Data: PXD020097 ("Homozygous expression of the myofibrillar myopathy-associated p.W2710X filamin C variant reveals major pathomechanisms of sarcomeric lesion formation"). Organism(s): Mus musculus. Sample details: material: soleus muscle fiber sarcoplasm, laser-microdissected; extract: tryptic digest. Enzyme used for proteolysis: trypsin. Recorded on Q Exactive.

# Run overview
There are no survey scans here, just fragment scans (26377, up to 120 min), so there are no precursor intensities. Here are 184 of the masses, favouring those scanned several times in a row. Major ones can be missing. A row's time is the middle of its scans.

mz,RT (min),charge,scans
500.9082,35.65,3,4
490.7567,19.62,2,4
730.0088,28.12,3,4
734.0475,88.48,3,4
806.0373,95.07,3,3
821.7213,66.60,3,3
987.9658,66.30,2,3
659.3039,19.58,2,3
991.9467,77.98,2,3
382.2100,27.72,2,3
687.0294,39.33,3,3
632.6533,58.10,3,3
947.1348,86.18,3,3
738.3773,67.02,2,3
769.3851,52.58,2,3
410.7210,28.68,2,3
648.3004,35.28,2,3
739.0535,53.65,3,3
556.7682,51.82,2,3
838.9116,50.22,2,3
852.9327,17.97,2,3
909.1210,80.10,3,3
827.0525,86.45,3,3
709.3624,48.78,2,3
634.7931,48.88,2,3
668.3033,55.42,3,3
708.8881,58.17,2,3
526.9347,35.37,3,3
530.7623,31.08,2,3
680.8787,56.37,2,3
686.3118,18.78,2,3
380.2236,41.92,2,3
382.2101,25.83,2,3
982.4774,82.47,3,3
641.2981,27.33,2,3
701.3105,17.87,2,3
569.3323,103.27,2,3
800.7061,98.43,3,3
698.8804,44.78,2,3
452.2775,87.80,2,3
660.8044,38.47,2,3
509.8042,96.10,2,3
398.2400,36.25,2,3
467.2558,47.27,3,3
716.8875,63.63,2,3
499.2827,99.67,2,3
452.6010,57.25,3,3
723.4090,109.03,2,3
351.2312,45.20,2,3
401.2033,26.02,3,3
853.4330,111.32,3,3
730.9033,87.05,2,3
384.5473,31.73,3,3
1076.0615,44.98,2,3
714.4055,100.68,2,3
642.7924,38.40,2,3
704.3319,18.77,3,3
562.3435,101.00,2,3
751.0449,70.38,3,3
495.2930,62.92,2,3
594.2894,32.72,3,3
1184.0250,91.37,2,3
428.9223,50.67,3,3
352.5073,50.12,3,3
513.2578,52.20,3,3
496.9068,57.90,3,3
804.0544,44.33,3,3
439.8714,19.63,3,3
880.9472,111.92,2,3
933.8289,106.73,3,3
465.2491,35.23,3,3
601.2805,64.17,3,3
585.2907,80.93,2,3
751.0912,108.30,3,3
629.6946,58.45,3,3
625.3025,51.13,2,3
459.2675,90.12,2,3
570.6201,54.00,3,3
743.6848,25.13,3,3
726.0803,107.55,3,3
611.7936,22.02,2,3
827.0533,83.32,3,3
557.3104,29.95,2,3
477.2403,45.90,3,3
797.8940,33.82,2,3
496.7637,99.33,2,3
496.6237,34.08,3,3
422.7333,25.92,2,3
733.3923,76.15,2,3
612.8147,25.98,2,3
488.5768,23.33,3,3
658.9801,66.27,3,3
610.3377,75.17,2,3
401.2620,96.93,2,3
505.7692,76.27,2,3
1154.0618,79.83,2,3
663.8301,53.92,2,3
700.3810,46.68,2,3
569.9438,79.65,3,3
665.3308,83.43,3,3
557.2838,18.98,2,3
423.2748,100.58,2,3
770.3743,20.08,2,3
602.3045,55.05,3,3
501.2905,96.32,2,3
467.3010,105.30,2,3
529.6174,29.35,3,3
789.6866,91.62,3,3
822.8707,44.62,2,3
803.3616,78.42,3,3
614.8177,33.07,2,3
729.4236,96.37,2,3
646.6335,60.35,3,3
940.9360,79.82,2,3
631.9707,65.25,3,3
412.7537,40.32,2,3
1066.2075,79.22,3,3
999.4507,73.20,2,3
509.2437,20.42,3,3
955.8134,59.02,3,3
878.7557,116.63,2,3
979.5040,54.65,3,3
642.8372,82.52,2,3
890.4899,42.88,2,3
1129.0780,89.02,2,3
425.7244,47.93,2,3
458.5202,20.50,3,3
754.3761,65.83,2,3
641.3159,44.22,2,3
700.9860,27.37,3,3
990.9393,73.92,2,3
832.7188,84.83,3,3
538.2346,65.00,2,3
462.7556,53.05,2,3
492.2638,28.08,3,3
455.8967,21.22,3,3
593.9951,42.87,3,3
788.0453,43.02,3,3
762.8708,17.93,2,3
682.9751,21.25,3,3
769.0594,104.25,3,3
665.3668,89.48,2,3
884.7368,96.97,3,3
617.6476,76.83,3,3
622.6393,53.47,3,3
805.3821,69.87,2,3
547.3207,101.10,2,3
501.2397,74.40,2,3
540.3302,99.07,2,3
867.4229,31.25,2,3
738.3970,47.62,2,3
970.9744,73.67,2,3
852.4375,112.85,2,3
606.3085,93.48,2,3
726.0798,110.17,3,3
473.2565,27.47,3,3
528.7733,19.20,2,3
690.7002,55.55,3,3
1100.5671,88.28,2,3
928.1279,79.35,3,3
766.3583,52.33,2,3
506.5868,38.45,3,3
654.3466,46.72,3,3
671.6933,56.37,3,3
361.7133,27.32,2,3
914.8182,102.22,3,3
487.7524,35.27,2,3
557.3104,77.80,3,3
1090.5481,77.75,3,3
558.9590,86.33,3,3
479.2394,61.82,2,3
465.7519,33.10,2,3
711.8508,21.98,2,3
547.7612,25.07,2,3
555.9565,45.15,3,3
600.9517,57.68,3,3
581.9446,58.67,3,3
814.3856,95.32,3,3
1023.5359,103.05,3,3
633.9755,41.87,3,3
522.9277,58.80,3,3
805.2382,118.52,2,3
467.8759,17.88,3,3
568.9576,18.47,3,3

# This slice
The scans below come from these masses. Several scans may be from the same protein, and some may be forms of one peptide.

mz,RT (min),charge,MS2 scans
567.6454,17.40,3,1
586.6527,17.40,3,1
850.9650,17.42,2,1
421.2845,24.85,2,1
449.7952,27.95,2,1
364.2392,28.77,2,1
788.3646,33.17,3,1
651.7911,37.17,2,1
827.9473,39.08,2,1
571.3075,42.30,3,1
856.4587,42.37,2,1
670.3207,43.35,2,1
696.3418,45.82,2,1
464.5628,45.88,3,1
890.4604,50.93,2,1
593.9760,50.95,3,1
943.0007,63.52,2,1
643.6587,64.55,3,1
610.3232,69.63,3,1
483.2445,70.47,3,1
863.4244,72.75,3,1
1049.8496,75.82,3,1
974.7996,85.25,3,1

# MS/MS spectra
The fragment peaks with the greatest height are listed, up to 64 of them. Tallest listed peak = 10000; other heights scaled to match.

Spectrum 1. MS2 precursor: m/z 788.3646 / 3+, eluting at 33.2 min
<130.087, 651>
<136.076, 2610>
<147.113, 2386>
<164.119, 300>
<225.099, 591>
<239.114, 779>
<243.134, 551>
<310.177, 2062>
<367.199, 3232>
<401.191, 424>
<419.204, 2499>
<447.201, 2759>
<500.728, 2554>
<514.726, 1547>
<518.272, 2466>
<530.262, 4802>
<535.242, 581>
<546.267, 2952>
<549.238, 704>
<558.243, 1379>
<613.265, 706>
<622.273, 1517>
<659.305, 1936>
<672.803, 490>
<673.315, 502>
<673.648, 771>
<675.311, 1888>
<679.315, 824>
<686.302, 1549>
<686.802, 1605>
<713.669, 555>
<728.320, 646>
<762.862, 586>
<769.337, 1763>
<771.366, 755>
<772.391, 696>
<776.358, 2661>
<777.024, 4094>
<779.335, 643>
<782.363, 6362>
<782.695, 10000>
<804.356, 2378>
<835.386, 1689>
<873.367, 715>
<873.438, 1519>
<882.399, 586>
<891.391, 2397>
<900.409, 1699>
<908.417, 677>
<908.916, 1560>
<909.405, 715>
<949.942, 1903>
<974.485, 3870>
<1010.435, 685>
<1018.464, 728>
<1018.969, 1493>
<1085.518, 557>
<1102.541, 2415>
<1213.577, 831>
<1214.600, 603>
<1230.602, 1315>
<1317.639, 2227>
Explained peaks: {"y1": 147.113, "y2": 310.177, "y3": 367.199, "y4": 530.262, "y5": 659.305, "y6": 772.391, "y7": 873.438, "y8": 974.485, "y9": 1102.541, "y10": 1230.602, "y11": 1317.639, "y13++": 771.366, "y15++": 900.409, "y16++": 949.942, "y17++": 1018.464, "y17+++": 679.315, "y1-NH3": 130.087, "y9-NH3": 1085.518, "y10-NH3": 1213.577, "b4-H2O": 447.201, "b5-H2O": 546.267, "b6-H2O": 675.311, "b7-H2O": 804.356, "b8-H2O": 891.391, "b9-H2O++": 514.726, "b10-H2O++": 558.243, "b11-H2O++": 622.273, "b12-H2O++": 686.302, "b16-H2O++": 908.417, "precursor-H2O+++": 782.363, "precursor-NH3+++": 782.695, "internal-SH": 225.099, "internal-TH": 239.114, "internal-LE": 243.134, "immonium Y": 136.076, "b12-H2O++ isotope": 686.802, "y17++ isotope": 1018.969}
Possible sequences:
1) EPTHVEESHSQQTTLEYGYK - high
Protein: Titin (Ttn, A2ASS6)

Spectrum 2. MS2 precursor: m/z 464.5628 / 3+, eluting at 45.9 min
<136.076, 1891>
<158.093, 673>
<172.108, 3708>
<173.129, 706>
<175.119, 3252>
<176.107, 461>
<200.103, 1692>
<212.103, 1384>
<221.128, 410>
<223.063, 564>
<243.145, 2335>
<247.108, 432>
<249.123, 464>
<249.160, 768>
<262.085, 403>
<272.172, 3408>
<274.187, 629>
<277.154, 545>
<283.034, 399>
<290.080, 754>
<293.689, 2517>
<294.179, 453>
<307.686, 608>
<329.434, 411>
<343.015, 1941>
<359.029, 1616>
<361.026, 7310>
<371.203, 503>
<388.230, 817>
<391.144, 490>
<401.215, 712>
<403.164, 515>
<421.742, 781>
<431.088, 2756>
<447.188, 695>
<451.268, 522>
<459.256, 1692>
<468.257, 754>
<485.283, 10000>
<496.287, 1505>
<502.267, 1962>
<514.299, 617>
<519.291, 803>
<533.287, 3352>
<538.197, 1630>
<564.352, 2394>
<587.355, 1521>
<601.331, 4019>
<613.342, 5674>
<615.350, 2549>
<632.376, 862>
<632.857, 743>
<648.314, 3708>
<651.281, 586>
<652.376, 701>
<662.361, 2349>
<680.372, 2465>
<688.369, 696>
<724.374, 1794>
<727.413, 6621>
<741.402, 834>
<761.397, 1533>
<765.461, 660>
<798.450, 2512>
Explained peaks: {"y1": 175.119, "y2": 274.187, "y3": 388.230, "y4": 485.283, "y4++": 243.145, "y6": 613.342, "y7": 741.402, "y7++": 371.203, "b2": 249.123, "b4": 538.197, "b5": 651.281, "y1-NH3": 158.093, "y4-NH3": 468.257, "y7-NH3": 724.374, "b3-H2O": 391.144, "a2": 221.128, "internal-C[Carbamidomethyl]EI": 403.164}
Possible sequences:
1) FTC[Carbamidomethyl]EIQGAPNVR - high
Protein: Titin (Ttn, A2ASS6)

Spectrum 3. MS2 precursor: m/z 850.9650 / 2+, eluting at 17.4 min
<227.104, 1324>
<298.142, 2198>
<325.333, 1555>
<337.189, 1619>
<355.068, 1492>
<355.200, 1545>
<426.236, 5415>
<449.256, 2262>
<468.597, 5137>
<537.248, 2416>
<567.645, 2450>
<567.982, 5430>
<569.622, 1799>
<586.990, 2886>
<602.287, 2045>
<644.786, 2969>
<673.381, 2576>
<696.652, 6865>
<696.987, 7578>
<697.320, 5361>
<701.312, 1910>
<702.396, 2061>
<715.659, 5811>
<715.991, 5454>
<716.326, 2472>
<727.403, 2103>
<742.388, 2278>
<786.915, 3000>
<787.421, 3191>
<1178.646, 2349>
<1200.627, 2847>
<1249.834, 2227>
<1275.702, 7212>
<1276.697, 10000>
Explained peaks: {"y6": 727.403, "y10": 1178.646, "y11": 1275.702, "y14++": 786.915, "b3": 355.200, "b4": 426.236, "b11": 1200.627, "b3-H2O": 337.189, "internal-PEA": 298.142, "y14++ isotope": 787.421, "y11 isotope": 1276.697}
Possible sequences:
1) KPEAPPPKEPEPEKK - fairly high
Protein: a variant or close relative of Titin (Ttn, A2ASS6)

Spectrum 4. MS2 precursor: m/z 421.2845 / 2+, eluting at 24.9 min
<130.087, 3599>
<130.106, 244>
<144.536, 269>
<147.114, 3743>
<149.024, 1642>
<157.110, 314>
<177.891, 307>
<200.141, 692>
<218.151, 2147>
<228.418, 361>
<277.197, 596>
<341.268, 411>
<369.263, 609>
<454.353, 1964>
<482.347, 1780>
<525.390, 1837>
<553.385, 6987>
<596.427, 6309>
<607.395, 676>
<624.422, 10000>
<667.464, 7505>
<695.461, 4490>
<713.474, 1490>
Explained peaks: {"y1": 147.114, "y2": 218.151, "b3": 369.263, "b4": 482.347, "b5": 553.385, "b5++": 277.197, "b6": 624.422, "b7": 695.461, "y1-NH3": 130.087, "y2-H2O": 200.141, "b6-NH3": 607.395, "a3": 341.268, "a4": 454.353, "a5": 525.390, "a6": 596.427, "a7": 667.464}
Possible sequences:
1) RLVIAAAK - high
Protein: Titin (Ttn, A2ASS6) (or a close relative)

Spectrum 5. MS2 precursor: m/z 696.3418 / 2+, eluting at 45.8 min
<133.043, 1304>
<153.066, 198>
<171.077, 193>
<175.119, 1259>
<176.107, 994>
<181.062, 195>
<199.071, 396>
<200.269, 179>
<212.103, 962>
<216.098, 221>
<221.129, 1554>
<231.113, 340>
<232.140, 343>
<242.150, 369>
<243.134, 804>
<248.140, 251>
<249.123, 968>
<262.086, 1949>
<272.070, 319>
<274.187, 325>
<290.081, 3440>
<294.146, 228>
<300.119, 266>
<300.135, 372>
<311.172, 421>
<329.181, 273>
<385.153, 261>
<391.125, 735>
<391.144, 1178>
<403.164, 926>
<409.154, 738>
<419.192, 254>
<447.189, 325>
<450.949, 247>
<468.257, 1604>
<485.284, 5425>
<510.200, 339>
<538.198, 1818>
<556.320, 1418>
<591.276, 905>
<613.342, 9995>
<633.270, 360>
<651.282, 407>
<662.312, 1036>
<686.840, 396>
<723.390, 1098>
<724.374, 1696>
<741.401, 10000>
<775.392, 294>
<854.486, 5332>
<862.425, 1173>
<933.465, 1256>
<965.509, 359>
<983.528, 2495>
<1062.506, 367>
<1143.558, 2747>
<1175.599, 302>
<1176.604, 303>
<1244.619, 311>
The same neutral mass as scan 2, in a different charge state and at about the same time. The peaks in common include scan 2's b2, b4, b5, y1, y2, y4, y6 and y7.
Explained peaks: {"y1": 175.119, "y2": 274.187, "y4": 485.284, "y5": 556.320, "y6": 613.342, "y7": 741.401, "y8": 854.486, "y9": 983.528, "y10": 1143.558, "b2": 249.123, "b3": 409.154, "b4": 538.198, "b5": 651.282, "y4-NH3": 468.257, "y7-NH3": 724.374, "y9-H2O": 965.509, "b2-H2O": 231.113, "b3-H2O": 391.144, "b5-H2O": 633.270, "a2": 221.129, "a4": 510.200, "internal-PN": 212.103, "internal-IQ": 242.150, "internal-EI": 243.134, "internal-TC[Carbamidomethyl]": 262.086, "internal-C[Carbamidomethyl]E-H2O": 272.070, "internal-C[Carbamidomethyl]E": 290.081, "internal-PNV": 311.172, "internal-C[Carbamidomethyl]EI-H2O": 385.153, "internal-TC[Carbamidomethyl]E": 391.125, "internal-C[Carbamidomethyl]EI": 403.164, "immonium C(cam)": 133.043}
Possible sequences:
1) FTC[Carbamidomethyl]EIQGAPNVR - high
Protein: Titin (Ttn, A2ASS6)

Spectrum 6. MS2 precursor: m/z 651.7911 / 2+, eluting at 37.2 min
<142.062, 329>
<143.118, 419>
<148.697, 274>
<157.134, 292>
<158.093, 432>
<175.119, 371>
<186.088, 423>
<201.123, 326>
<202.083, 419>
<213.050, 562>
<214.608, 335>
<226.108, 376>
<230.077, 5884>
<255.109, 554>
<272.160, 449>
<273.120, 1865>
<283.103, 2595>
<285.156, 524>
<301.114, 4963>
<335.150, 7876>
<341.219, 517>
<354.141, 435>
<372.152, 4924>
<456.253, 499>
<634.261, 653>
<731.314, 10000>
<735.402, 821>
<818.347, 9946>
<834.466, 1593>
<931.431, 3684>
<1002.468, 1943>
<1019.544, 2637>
Explained peaks: {"y1": 175.119, "y2": 335.150, "y5": 634.261, "y6": 731.314, "y7": 818.347, "y8": 931.431, "y9": 1002.468, "b2": 230.077, "b3": 301.114, "b4": 372.152, "y1-NH3": 158.093, "b3-H2O": 283.103, "b4-H2O": 354.141, "a2": 202.083, "a3": 273.120, "internal-LS": 201.123, "internal-ALS": 272.160}
Possible sequences:
1) [Carbamidomethyl]-DGAALSPSPDC[Carbamidomethyl]R - low
2) D[Carbamidomethyl]GAALSPSPDC[Carbamidomethyl]R - very low
Protein: Titin (Ttn, A2ASS6), if the peptide is right

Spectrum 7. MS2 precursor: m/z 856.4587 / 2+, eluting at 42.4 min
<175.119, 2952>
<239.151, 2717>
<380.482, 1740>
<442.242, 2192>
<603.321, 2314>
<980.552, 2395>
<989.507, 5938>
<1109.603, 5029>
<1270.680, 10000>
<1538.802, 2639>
Explained peaks: {"y1": 175.119, "y5": 603.321, "y9": 989.507, "y12": 1270.680, "b3": 442.242, "b9": 980.552, "b10": 1109.603, "y14-NH3": 1538.802}
Possible sequences:
1) [Carbamidomethyl]-VREPAISAVEQTAQR - very low
Protein: Titin (Ttn, A2ASS6), if the peptide is right

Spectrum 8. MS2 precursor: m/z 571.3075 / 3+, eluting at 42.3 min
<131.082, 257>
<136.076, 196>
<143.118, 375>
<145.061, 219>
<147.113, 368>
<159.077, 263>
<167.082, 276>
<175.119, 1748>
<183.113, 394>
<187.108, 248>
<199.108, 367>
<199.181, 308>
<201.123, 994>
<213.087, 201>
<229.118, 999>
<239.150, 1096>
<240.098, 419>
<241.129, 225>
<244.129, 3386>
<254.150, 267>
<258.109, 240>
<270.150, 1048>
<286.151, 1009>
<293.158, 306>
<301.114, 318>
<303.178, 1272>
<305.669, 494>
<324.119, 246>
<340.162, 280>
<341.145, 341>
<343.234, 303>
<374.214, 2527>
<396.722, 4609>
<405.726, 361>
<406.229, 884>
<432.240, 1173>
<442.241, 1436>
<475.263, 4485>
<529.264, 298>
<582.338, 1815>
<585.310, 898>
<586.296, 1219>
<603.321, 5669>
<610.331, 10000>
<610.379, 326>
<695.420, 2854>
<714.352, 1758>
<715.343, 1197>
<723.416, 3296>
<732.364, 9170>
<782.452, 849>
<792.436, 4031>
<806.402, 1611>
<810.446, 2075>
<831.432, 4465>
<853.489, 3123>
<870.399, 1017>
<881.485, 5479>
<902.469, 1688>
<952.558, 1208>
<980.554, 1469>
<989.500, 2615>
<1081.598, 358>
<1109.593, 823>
Explained peaks: {"y1": 175.119, "y2": 303.178, "y3": 374.214, "y4": 475.263, "y5": 603.321, "y6": 732.364, "y7": 831.432, "y8": 902.469, "y9": 989.500, "b3": 442.241, "b4++": 270.150, "b5": 610.331, "b5++": 305.669, "b6": 723.416, "b7": 810.446, "b7++": 405.726, "b8": 881.485, "b9": 980.554, "b10": 1109.593, "y2-NH3": 286.151, "y5-H2O": 585.310, "y5-NH3": 586.296, "y5-H2O++": 293.158, "y6-H2O": 714.352, "y6-NH3": 715.343, "b7-H2O": 792.436, "b7-H2O++": 396.722, "b8-H2O++": 432.240, "a5": 582.338, "a6": 695.420, "a7": 782.452, "a8": 853.489, "a9": 952.558, "a10": 1081.598, "internal-SA-CO": 131.082, "internal-SA": 159.077, "internal-IS-H2O": 183.113, "internal-IS": 201.123, "internal-VE": 229.118, "internal-EQ-H2O": 240.098, "internal-EQ": 258.109}
Possible sequences:
1) [Carbamidomethyl]-VREPAISAVEQTAQR - low
2) VRE[Carbamidomethyl]PAISAVEQTAQR - very low
Protein: Titin (Ttn, A2ASS6), if the peptide is right

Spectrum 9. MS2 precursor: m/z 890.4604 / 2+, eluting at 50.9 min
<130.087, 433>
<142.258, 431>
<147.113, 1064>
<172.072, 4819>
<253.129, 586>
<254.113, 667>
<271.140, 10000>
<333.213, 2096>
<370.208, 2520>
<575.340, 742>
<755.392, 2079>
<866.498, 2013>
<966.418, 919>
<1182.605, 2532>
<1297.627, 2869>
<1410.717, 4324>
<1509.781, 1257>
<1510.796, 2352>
Explained peaks: {"y1": 147.113, "y3": 333.213, "y5": 575.340, "y7": 866.498, "y10": 1182.605, "y11": 1297.627, "y12": 1410.717, "y13": 1509.781, "y13++": 755.392, "b2": 172.072, "b3": 271.140, "b4": 370.208, "y1-NH3": 130.087, "b3-H2O": 253.129, "b3-NH3": 254.113}
Possible sequences:
1) NGVVLDSNDKYEISVK - high
Protein: Titin (Ttn, A2ASS6)

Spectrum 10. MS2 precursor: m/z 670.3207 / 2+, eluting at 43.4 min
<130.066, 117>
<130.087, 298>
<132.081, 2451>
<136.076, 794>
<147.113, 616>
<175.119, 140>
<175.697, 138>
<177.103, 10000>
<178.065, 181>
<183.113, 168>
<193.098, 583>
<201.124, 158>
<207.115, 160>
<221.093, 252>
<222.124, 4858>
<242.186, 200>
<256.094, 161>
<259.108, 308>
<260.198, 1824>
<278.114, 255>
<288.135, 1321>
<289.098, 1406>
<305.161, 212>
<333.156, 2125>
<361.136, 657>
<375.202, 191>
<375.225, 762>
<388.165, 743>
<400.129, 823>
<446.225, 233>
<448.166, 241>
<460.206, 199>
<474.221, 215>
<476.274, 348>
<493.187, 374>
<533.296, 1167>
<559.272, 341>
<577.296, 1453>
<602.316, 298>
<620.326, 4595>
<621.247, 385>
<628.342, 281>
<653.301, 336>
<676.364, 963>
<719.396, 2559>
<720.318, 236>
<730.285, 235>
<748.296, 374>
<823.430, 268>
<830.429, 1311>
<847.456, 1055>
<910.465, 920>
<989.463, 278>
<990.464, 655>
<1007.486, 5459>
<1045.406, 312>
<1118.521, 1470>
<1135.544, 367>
Explained peaks: {"y1": 147.113, "y2": 260.198, "y3": 375.225, "y4": 476.274, "y5": 533.296, "y6": 620.326, "y7": 719.396, "y8": 847.456, "y9": 1007.486, "y10": 1135.544, "b2": 333.156, "b3": 493.187, "b4": 621.247, "b5": 720.318, "y1-NH3": 130.087, "y2-H2O": 242.186, "y6-H2O": 602.316, "y8-NH3": 830.429, "y9-NH3": 990.464, "y10-NH3": 1118.521, "y10-H2O++": 559.272, "a1": 177.103, "a2": 305.161, "internal-QC[Carbamidomethyl]": 289.098, "internal-SGTD": 361.136, "internal-C[Carbamidomethyl]QV": 388.165}
Possible sequences:
1) [Carbamidomethyl]-FQC[Carbamidomethyl]QVSGTDLK - fairly high
Protein: Titin (Ttn, A2ASS6)

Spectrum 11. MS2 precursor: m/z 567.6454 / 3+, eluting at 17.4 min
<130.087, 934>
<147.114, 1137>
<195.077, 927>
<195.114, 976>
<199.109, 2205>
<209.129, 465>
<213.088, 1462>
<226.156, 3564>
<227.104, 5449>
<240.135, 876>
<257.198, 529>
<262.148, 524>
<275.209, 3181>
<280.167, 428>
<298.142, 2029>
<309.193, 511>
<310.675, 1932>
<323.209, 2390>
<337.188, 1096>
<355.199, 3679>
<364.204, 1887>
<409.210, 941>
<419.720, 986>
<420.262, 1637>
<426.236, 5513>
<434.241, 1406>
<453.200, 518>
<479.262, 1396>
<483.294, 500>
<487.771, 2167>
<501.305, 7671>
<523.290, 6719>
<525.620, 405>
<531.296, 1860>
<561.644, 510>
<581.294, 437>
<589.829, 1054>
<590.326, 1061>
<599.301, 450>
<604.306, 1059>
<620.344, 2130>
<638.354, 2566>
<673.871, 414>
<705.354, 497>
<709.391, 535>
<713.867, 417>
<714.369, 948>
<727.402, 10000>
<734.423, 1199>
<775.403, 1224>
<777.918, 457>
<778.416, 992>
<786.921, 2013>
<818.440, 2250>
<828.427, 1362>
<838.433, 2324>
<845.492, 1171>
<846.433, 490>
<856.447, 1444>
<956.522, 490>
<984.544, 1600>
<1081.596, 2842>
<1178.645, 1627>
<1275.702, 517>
The same neutral mass as scan 3, in a different charge state and at about the same time. Recurring here: that scan's b3, b4, y6, y10, y11 and y14++.
Explained peaks: {"y1": 147.114, "y2": 275.209, "y4": 501.305, "y6": 727.402, "y6++": 364.204, "y7": 856.447, "y8": 984.544, "y9": 1081.596, "y10": 1178.645, "y10++": 589.829, "y11": 1275.702, "y11++": 638.354, "y12++": 673.871, "y14++": 786.921, "b2": 226.156, "b3": 355.199, "b4": 426.236, "b5": 523.290, "b5++": 262.148, "b6": 620.344, "b6++": 310.675, "b8": 845.492, "b9++": 487.771, "b13++": 713.867, "b14++": 777.918, "y1-NH3": 130.087, "y2-H2O": 257.198, "y4-H2O": 483.294, "y6-H2O": 709.391, "y7-H2O": 838.433, "y7-H2O++": 419.720, "b2-NH3": 209.129, "b3-H2O": 337.188, "b4-NH3": 409.210, "b9-H2O": 956.522, "b9-NH3++": 479.262, "b13-NH3++": 705.354, "precursor-H2O+++": 561.644, "internal-PP": 195.114, "internal-PE-CO": 199.109, "internal-PE": 227.104, "internal-PEA": 298.142, "internal-PPK": 323.209, "internal-PPPK": 420.262, "internal-EPEP": 453.200, "internal-PKEPE": 581.294, "y10++ isotope": 590.326}
Possible sequences:
1) KPEAPPPKEPEPEKK - high
Protein: a variant or close relative of Titin (Ttn, A2ASS6)

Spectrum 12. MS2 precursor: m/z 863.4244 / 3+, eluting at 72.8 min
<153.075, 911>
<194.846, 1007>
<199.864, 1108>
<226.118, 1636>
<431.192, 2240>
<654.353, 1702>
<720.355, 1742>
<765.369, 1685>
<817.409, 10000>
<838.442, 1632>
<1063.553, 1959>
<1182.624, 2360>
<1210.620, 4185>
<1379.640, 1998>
Explained peaks: {"y6": 720.355, "y7": 817.409, "b6": 654.353, "b8": 838.442, "b10": 1063.553, "b11": 1210.620, "a11": 1182.624, "internal-PQ": 226.118, "internal-PFAD": 431.192}
Possible sequences:
1) VRAEPTPSPQFPFADMPPPDTYK - fairly high
Protein: Titin (Ttn, A2ASS6)

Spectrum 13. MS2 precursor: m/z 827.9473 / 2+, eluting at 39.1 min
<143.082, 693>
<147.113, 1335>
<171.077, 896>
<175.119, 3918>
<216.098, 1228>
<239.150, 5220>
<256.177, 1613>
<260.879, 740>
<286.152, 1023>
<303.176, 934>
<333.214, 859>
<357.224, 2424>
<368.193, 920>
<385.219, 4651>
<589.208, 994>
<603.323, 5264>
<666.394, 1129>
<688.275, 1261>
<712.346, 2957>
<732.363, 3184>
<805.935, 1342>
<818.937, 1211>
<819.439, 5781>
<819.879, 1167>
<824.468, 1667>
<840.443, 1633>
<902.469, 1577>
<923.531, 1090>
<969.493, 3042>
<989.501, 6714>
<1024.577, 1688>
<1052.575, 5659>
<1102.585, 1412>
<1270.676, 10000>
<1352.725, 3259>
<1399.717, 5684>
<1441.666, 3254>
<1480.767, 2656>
Explained peaks: {"y1": 175.119, "y2": 303.176, "y5": 603.323, "y6": 732.363, "y8": 902.469, "y9": 989.501, "y10": 1102.585, "y12": 1270.676, "y13": 1399.717, "b2": 256.177, "b3": 385.219, "b6": 666.394, "b8": 824.468, "b9": 923.531, "b10": 1052.575, "b13": 1352.725, "b14": 1480.767, "y2-NH3": 286.152, "b2-NH3": 239.150, "b3-NH3": 368.193, "a3": 357.224, "a10": 1024.577, "precursor-H2O++": 818.937, "precursor-NH3++": 819.439}
Possible sequences:
1) VREPAISAVEQTAQR - high
Protein: Titin (Ttn, A2ASS6)

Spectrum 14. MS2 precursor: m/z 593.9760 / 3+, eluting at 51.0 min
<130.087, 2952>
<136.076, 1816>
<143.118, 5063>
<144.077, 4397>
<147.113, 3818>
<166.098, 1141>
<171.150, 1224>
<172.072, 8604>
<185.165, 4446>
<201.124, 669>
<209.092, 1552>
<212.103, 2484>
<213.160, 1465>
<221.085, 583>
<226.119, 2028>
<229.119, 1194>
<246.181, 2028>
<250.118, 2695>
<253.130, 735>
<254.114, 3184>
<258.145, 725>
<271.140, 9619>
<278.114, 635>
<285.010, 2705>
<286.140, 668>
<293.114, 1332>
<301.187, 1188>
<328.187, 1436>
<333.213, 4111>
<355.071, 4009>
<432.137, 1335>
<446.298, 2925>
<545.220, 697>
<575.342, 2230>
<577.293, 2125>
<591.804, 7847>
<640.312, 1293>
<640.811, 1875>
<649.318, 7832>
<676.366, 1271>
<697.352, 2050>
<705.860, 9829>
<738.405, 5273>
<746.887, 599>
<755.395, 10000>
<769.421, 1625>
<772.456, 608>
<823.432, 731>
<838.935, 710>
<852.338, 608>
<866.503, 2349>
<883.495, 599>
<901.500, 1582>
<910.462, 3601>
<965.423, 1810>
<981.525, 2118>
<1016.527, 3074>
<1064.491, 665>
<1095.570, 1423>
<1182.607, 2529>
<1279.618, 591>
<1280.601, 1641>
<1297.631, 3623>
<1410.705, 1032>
Same neutral mass as scan 9, at another charge and at about the same time. The peaks in common include that scan's y1, y3, y5, y7, y10, y11, y12 and y13++.
Explained peaks: {"y1": 147.113, "y2": 246.181, "y3": 333.213, "y4": 446.298, "y5": 575.342, "y6": 738.405, "y7": 866.503, "y8": 981.525, "y9": 1095.570, "y10": 1182.607, "y10++": 591.804, "y11": 1297.631, "y11++": 649.318, "y12": 1410.705, "y12++": 705.860, "y13++": 755.395, "b2": 172.072, "b3": 271.140, "y1-NH3": 130.087, "y11-H2O": 1279.618, "y11-NH3": 1280.601, "y11-H2O++": 640.312, "y11-NH3++": 640.811, "y12-NH3++": 697.352, "y13-NH3++": 746.887, "b3-H2O": 253.130, "b3-NH3": 254.114, "a2": 144.077, "internal-VL-CO": 185.165, "internal-IS": 201.124, "internal-VL": 213.160, "internal-LD": 229.119, "internal-YE": 293.114, "internal-VLD": 328.187, "internal-DSND": 432.137, "immonium Y": 136.076}
Possible sequences:
1) NGVVLDSNDKYEISVK - high
Protein: Titin (Ttn, A2ASS6)

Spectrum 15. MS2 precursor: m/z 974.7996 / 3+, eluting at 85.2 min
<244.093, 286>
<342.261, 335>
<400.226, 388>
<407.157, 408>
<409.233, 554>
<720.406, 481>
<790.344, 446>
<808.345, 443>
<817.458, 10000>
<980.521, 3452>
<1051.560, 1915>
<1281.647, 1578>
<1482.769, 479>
Explained peaks: {"y6": 720.406, "y7": 817.458, "y7++": 409.233, "y8": 980.521, "y9": 1051.560, "y11": 1281.647, "b8": 808.345, "y7-H2O++": 400.226, "b8-H2O": 790.344, "internal-NE": 244.093, "internal-NEY": 407.157}
Possible sequences:
1) ASNEYGSVSC[Carbamidomethyl]TATLTVTEAYPPTFLSR - low
Protein: Titin (Ttn, A2ASS6), if the peptide is right

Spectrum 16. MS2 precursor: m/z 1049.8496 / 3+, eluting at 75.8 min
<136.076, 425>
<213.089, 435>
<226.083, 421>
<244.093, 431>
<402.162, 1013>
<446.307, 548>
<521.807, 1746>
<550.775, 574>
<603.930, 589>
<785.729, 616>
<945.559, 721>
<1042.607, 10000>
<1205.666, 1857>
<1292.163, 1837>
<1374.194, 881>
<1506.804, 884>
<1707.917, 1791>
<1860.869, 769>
Explained peaks: {"y8": 945.559, "y9": 1042.607, "y9++": 521.807, "y10": 1205.666, "y13": 1506.804, "y24++": 1292.163, "b4": 402.162, "internal-NE-H2O": 226.083, "internal-NE": 244.093, "immonium Y": 136.076}
Possible sequences:
1) ASNEYGSVSC[Carbamidomethyl]TATLTVTEAYPPTFLSRPK - low
Protein: Titin (Ttn, A2ASS6), if the peptide is right

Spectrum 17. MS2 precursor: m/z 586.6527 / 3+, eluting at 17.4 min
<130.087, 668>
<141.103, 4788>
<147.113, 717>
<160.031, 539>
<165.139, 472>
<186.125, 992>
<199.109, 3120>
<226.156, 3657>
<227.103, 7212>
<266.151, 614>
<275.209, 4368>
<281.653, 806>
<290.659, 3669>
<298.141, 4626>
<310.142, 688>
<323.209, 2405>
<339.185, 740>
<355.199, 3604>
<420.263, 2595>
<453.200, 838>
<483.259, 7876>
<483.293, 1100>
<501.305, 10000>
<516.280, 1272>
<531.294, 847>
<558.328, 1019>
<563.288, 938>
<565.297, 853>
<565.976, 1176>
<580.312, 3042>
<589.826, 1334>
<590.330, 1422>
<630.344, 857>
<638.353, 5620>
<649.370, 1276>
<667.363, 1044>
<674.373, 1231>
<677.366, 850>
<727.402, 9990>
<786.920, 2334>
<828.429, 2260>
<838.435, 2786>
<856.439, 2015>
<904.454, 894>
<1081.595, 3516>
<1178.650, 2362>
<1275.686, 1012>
Compared with scan 3, this peptide measures about 57.02 Da heavier. The peaks in common include scan 3's y6, y10 and y14++. Moved by the same mass: that scan's b4 to 483.259.
Explained peaks: {"y1": 147.113, "y2": 275.209, "y4": 501.305, "y5": 630.344, "y6": 727.402, "y7": 856.439, "y9": 1081.595, "y10": 1178.650, "y10++": 589.826, "y11++": 638.353, "y14++": 786.920, "b1": 186.125, "b4": 483.259, "b5": 580.312, "b5++": 290.659, "b6": 677.366, "b6++": 339.185, "b9++": 516.280, "y1-NH3": 130.087, "y4-H2O": 483.293, "y6-H2O++": 355.199, "y7-H2O": 838.435, "b2-NH3": 266.151, "b5-NH3": 563.288, "b5-H2O++": 281.653, "a6": 649.370, "internal-PE-CO": 199.109, "internal-PK": 226.156, "internal-PE": 227.103, "internal-PEA": 298.141, "internal-PPK": 323.209, "internal-PPPK": 420.263, "internal-EPEP": 453.200, "y10++ isotope": 590.330}
Possible sequences:
1) [Carbamidomethyl]-KPEAPPPKEPEPEKK - fairly high
Protein: a variant or close relative of Titin (Ttn, A2ASS6)

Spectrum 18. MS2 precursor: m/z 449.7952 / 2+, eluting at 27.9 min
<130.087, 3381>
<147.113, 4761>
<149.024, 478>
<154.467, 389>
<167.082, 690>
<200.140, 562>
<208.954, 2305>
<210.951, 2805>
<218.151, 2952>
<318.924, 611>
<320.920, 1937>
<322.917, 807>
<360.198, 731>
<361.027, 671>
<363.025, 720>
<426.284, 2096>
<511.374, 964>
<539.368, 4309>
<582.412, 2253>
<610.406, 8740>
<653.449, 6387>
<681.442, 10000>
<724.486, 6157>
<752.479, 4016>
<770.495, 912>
Against scan 4, the neutral mass is about 57.02 Da heavier. The peaks in common include that scan's y1 and y2. Shifted by that mass: that scan's b3 to 426.284, b4 to 539.368, b5 to 610.406, b6 to 681.442, b7 to 752.479.
Explained peaks: {"y1": 147.113, "y2": 218.151, "b3": 426.284, "b4": 539.368, "b5": 610.406, "b6": 681.442, "b7": 752.479, "y1-NH3": 130.087, "y2-H2O": 200.140, "a4": 511.374, "a5": 582.412, "a6": 653.449, "a7": 724.486}
Possible sequences:
1) [Carbamidomethyl]-RLVIAAAK - medium
Protein: Titin (Ttn, A2ASS6) (or a close relative), if the peptide is right

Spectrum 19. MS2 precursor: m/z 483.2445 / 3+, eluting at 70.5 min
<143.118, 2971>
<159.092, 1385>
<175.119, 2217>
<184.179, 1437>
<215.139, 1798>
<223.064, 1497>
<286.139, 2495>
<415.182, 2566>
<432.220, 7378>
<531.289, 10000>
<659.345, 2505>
Explained peaks: {"y1": 175.119, "y3": 432.220, "y4": 531.289, "y5": 659.345, "b3": 286.139, "b4": 415.182}
Possible sequences:
1) DGIEINFQVQER - high
Protein: Titin (Ttn, A2ASS6)

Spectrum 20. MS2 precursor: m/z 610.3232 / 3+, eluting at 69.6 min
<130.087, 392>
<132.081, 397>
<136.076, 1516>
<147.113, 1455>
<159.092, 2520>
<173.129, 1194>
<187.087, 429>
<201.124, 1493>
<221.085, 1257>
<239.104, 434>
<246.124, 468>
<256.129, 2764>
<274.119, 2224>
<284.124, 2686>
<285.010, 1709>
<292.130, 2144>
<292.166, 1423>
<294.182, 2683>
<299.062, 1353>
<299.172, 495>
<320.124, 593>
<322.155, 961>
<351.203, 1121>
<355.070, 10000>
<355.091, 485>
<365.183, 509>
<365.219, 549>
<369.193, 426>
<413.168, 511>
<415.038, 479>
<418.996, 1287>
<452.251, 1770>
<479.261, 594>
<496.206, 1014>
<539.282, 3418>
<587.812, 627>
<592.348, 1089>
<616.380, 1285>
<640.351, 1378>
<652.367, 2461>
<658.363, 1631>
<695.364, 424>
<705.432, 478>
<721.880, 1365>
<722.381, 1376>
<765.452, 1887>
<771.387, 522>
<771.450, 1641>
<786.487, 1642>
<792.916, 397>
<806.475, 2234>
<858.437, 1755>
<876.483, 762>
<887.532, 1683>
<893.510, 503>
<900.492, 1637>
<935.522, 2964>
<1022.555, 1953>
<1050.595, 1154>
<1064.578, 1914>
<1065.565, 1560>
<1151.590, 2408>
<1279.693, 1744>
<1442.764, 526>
Explained peaks: {"y1": 147.113, "y2": 294.182, "y3": 351.203, "y4": 452.251, "y5": 539.282, "y6": 652.367, "y7": 765.452, "y8": 893.510, "y9": 1022.555, "y10": 1151.590, "y11": 1279.693, "y11++": 640.351, "y12": 1442.764, "y12++": 721.880, "y14++": 858.437, "b2": 201.124, "y1-NH3": 130.087, "y8-NH3": 876.483, "b3-H2O": 369.193, "a2": 173.129, "immonium Y": 136.076, "immonium W": 159.092, "y12++ isotope": 722.381}
Possible sequences:
1) ISWYKEEQLLSTGFK - high
Protein: Titin (Ttn, A2ASS6)
Likely also present: GIYTGLSAGLLR/2 at m/z 610.85, with y6 616.380, y8 786.487, y9 887.532, y10 1050.595

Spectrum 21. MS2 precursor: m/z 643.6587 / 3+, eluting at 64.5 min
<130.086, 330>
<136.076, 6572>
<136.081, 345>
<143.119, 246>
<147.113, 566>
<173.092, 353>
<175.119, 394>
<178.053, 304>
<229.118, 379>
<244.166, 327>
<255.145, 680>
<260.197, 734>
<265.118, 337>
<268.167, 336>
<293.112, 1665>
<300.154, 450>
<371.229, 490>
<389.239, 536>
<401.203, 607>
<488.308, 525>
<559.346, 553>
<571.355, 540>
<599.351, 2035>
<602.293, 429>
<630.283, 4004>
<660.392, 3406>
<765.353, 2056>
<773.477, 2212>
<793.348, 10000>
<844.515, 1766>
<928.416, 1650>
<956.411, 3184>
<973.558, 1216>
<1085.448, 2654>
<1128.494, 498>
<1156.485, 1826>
Explained peaks: {"y1": 147.113, "y2": 260.197, "y3": 389.239, "y4": 488.308, "y5": 559.346, "y6": 660.392, "y7": 773.477, "y8": 844.515, "y9": 973.558, "b5": 630.283, "b6": 793.348, "b7": 956.411, "b8": 1085.448, "b9": 1156.485, "y1-NH3": 130.086, "y3-H2O": 371.229, "a5": 602.293, "a6": 765.353, "a7": 928.416, "a9": 1128.494, "internal-TA": 173.092, "internal-VE": 229.118, "internal-YE-CO": 265.118, "internal-YE": 293.112, "internal-AVE": 300.154, "internal-TAVE": 401.203, "immonium Y": 136.076}
Possible sequences:
1) [Carbamidomethyl]-RTEEGYYEAITAVELK - low
Protein: Titin (Ttn, A2ASS6), if the peptide is right

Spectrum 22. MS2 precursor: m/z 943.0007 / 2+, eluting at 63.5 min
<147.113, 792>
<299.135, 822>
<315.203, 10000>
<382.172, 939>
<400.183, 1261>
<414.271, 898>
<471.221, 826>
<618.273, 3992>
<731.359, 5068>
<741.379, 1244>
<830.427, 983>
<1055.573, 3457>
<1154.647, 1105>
Explained peaks: {"y1": 147.113, "y3": 315.203, "y4": 414.271, "y10": 1055.573, "y11": 1154.647, "b6": 618.273, "b7": 731.359, "b8": 830.427, "b3-H2O": 299.135, "b4-H2O": 400.183, "b5-H2O": 471.221}
Possible sequences:
1) [Carbamidomethyl]-ATSTAELVVQGEEVVPAK - low
Protein: Titin (Ttn, A2ASS6), if the peptide is right

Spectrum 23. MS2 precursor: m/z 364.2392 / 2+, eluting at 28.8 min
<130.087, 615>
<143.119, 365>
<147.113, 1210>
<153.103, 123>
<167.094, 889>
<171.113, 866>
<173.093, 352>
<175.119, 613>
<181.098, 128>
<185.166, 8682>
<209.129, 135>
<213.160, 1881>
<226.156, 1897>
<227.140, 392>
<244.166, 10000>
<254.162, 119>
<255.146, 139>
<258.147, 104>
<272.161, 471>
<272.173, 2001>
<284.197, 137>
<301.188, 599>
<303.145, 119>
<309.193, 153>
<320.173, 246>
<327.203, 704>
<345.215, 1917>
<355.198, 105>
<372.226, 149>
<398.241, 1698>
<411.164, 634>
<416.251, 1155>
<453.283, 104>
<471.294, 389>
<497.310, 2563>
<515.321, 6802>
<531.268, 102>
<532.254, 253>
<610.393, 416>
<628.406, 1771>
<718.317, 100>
Explained peaks: {"y1": 147.113, "y2": 244.166, "y3": 345.215, "y4": 416.251, "y5": 515.321, "y6": 628.406, "b2": 213.160, "y1-NH3": 130.087, "y2-H2O": 226.156, "y2-NH3": 227.140, "y3-H2O": 327.203, "y4-H2O": 398.241, "y5-H2O": 497.310, "y6-H2O": 610.393, "a2": 185.166, "internal-VA-CO": 143.119, "internal-VA": 171.113, "internal-AT": 173.093, "internal-VAT": 272.161, "internal-IVA": 284.197}
Possible sequences:
1) VIVATPK - high
Protein: Titin (Ttn, A2ASS6)

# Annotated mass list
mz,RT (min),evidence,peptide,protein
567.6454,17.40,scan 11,KPEAPPPKEPEPEKK,a variant or close relative of Ttn
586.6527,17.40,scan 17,[Carbamidomethyl]-KPEAPPPKEPEPEKK,a variant or close relative of Ttn
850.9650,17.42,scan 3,KPEAPPPKEPEPEKK,a variant or close relative of Ttn
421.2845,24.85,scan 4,RLVIAAAK,Ttn (or a close relative)
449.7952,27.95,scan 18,[Carbamidomethyl]-RLVIAAAK (uncertain),"Ttn (or a close relative), if the peptide is right"
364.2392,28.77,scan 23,VIVATPK,Ttn
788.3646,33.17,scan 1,EPTHVEESHSQQTTLEYGYK,Ttn
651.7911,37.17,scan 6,[Carbamidomethyl]-DGAALSPSPDC[Carbamidomethyl]R (uncertain),"Ttn, if the peptide is right"
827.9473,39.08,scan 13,VREPAISAVEQTAQR,Ttn
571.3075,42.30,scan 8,[Carbamidomethyl]-VREPAISAVEQTAQR (only a guess),"Ttn, if the peptide is right"
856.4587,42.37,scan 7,[Carbamidomethyl]-VREPAISAVEQTAQR (only a guess),"Ttn, if the peptide is right"
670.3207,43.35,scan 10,[Carbamidomethyl]-FQC[Carbamidomethyl]QVSGTDLK,Ttn
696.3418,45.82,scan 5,FTC[Carbamidomethyl]EIQGAPNVR,Ttn
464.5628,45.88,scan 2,FTC[Carbamidomethyl]EIQGAPNVR,Ttn
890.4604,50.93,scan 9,NGVVLDSNDKYEISVK,Ttn
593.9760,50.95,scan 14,NGVVLDSNDKYEISVK,Ttn
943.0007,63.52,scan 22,[Carbamidomethyl]-ATSTAELVVQGEEVVPAK (only a guess),"Ttn, if the peptide is right"
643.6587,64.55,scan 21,[Carbamidomethyl]-RTEEGYYEAITAVELK (uncertain),"Ttn, if the peptide is right"
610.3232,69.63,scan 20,ISWYKEEQLLSTGFK,Ttn
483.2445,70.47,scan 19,DGIEINFQVQER,Ttn
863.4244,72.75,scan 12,VRAEPTPSPQFPFADMPPPDTYK,Ttn
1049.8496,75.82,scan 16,ASNEYGSVSC[Carbamidomethyl]TATLTVTEAYPPTFLSRPK (uncertain),"Ttn, if the peptide is right"
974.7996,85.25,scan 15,ASNEYGSVSC[Carbamidomethyl]TATLTVTEAYPPTFLSR (uncertain),"Ttn, if the peptide is right"

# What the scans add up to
- Scans 1, 2, 3, 4, 5, 9, 10, 11, 12, 13, 14, 17, 19, 20 and 23: 11 peptides of Titin (Ttn, A2ASS6) or of its close relatives. Scans 6, 7, 8, 15, 16, 18, 21 and 22 may belong here too.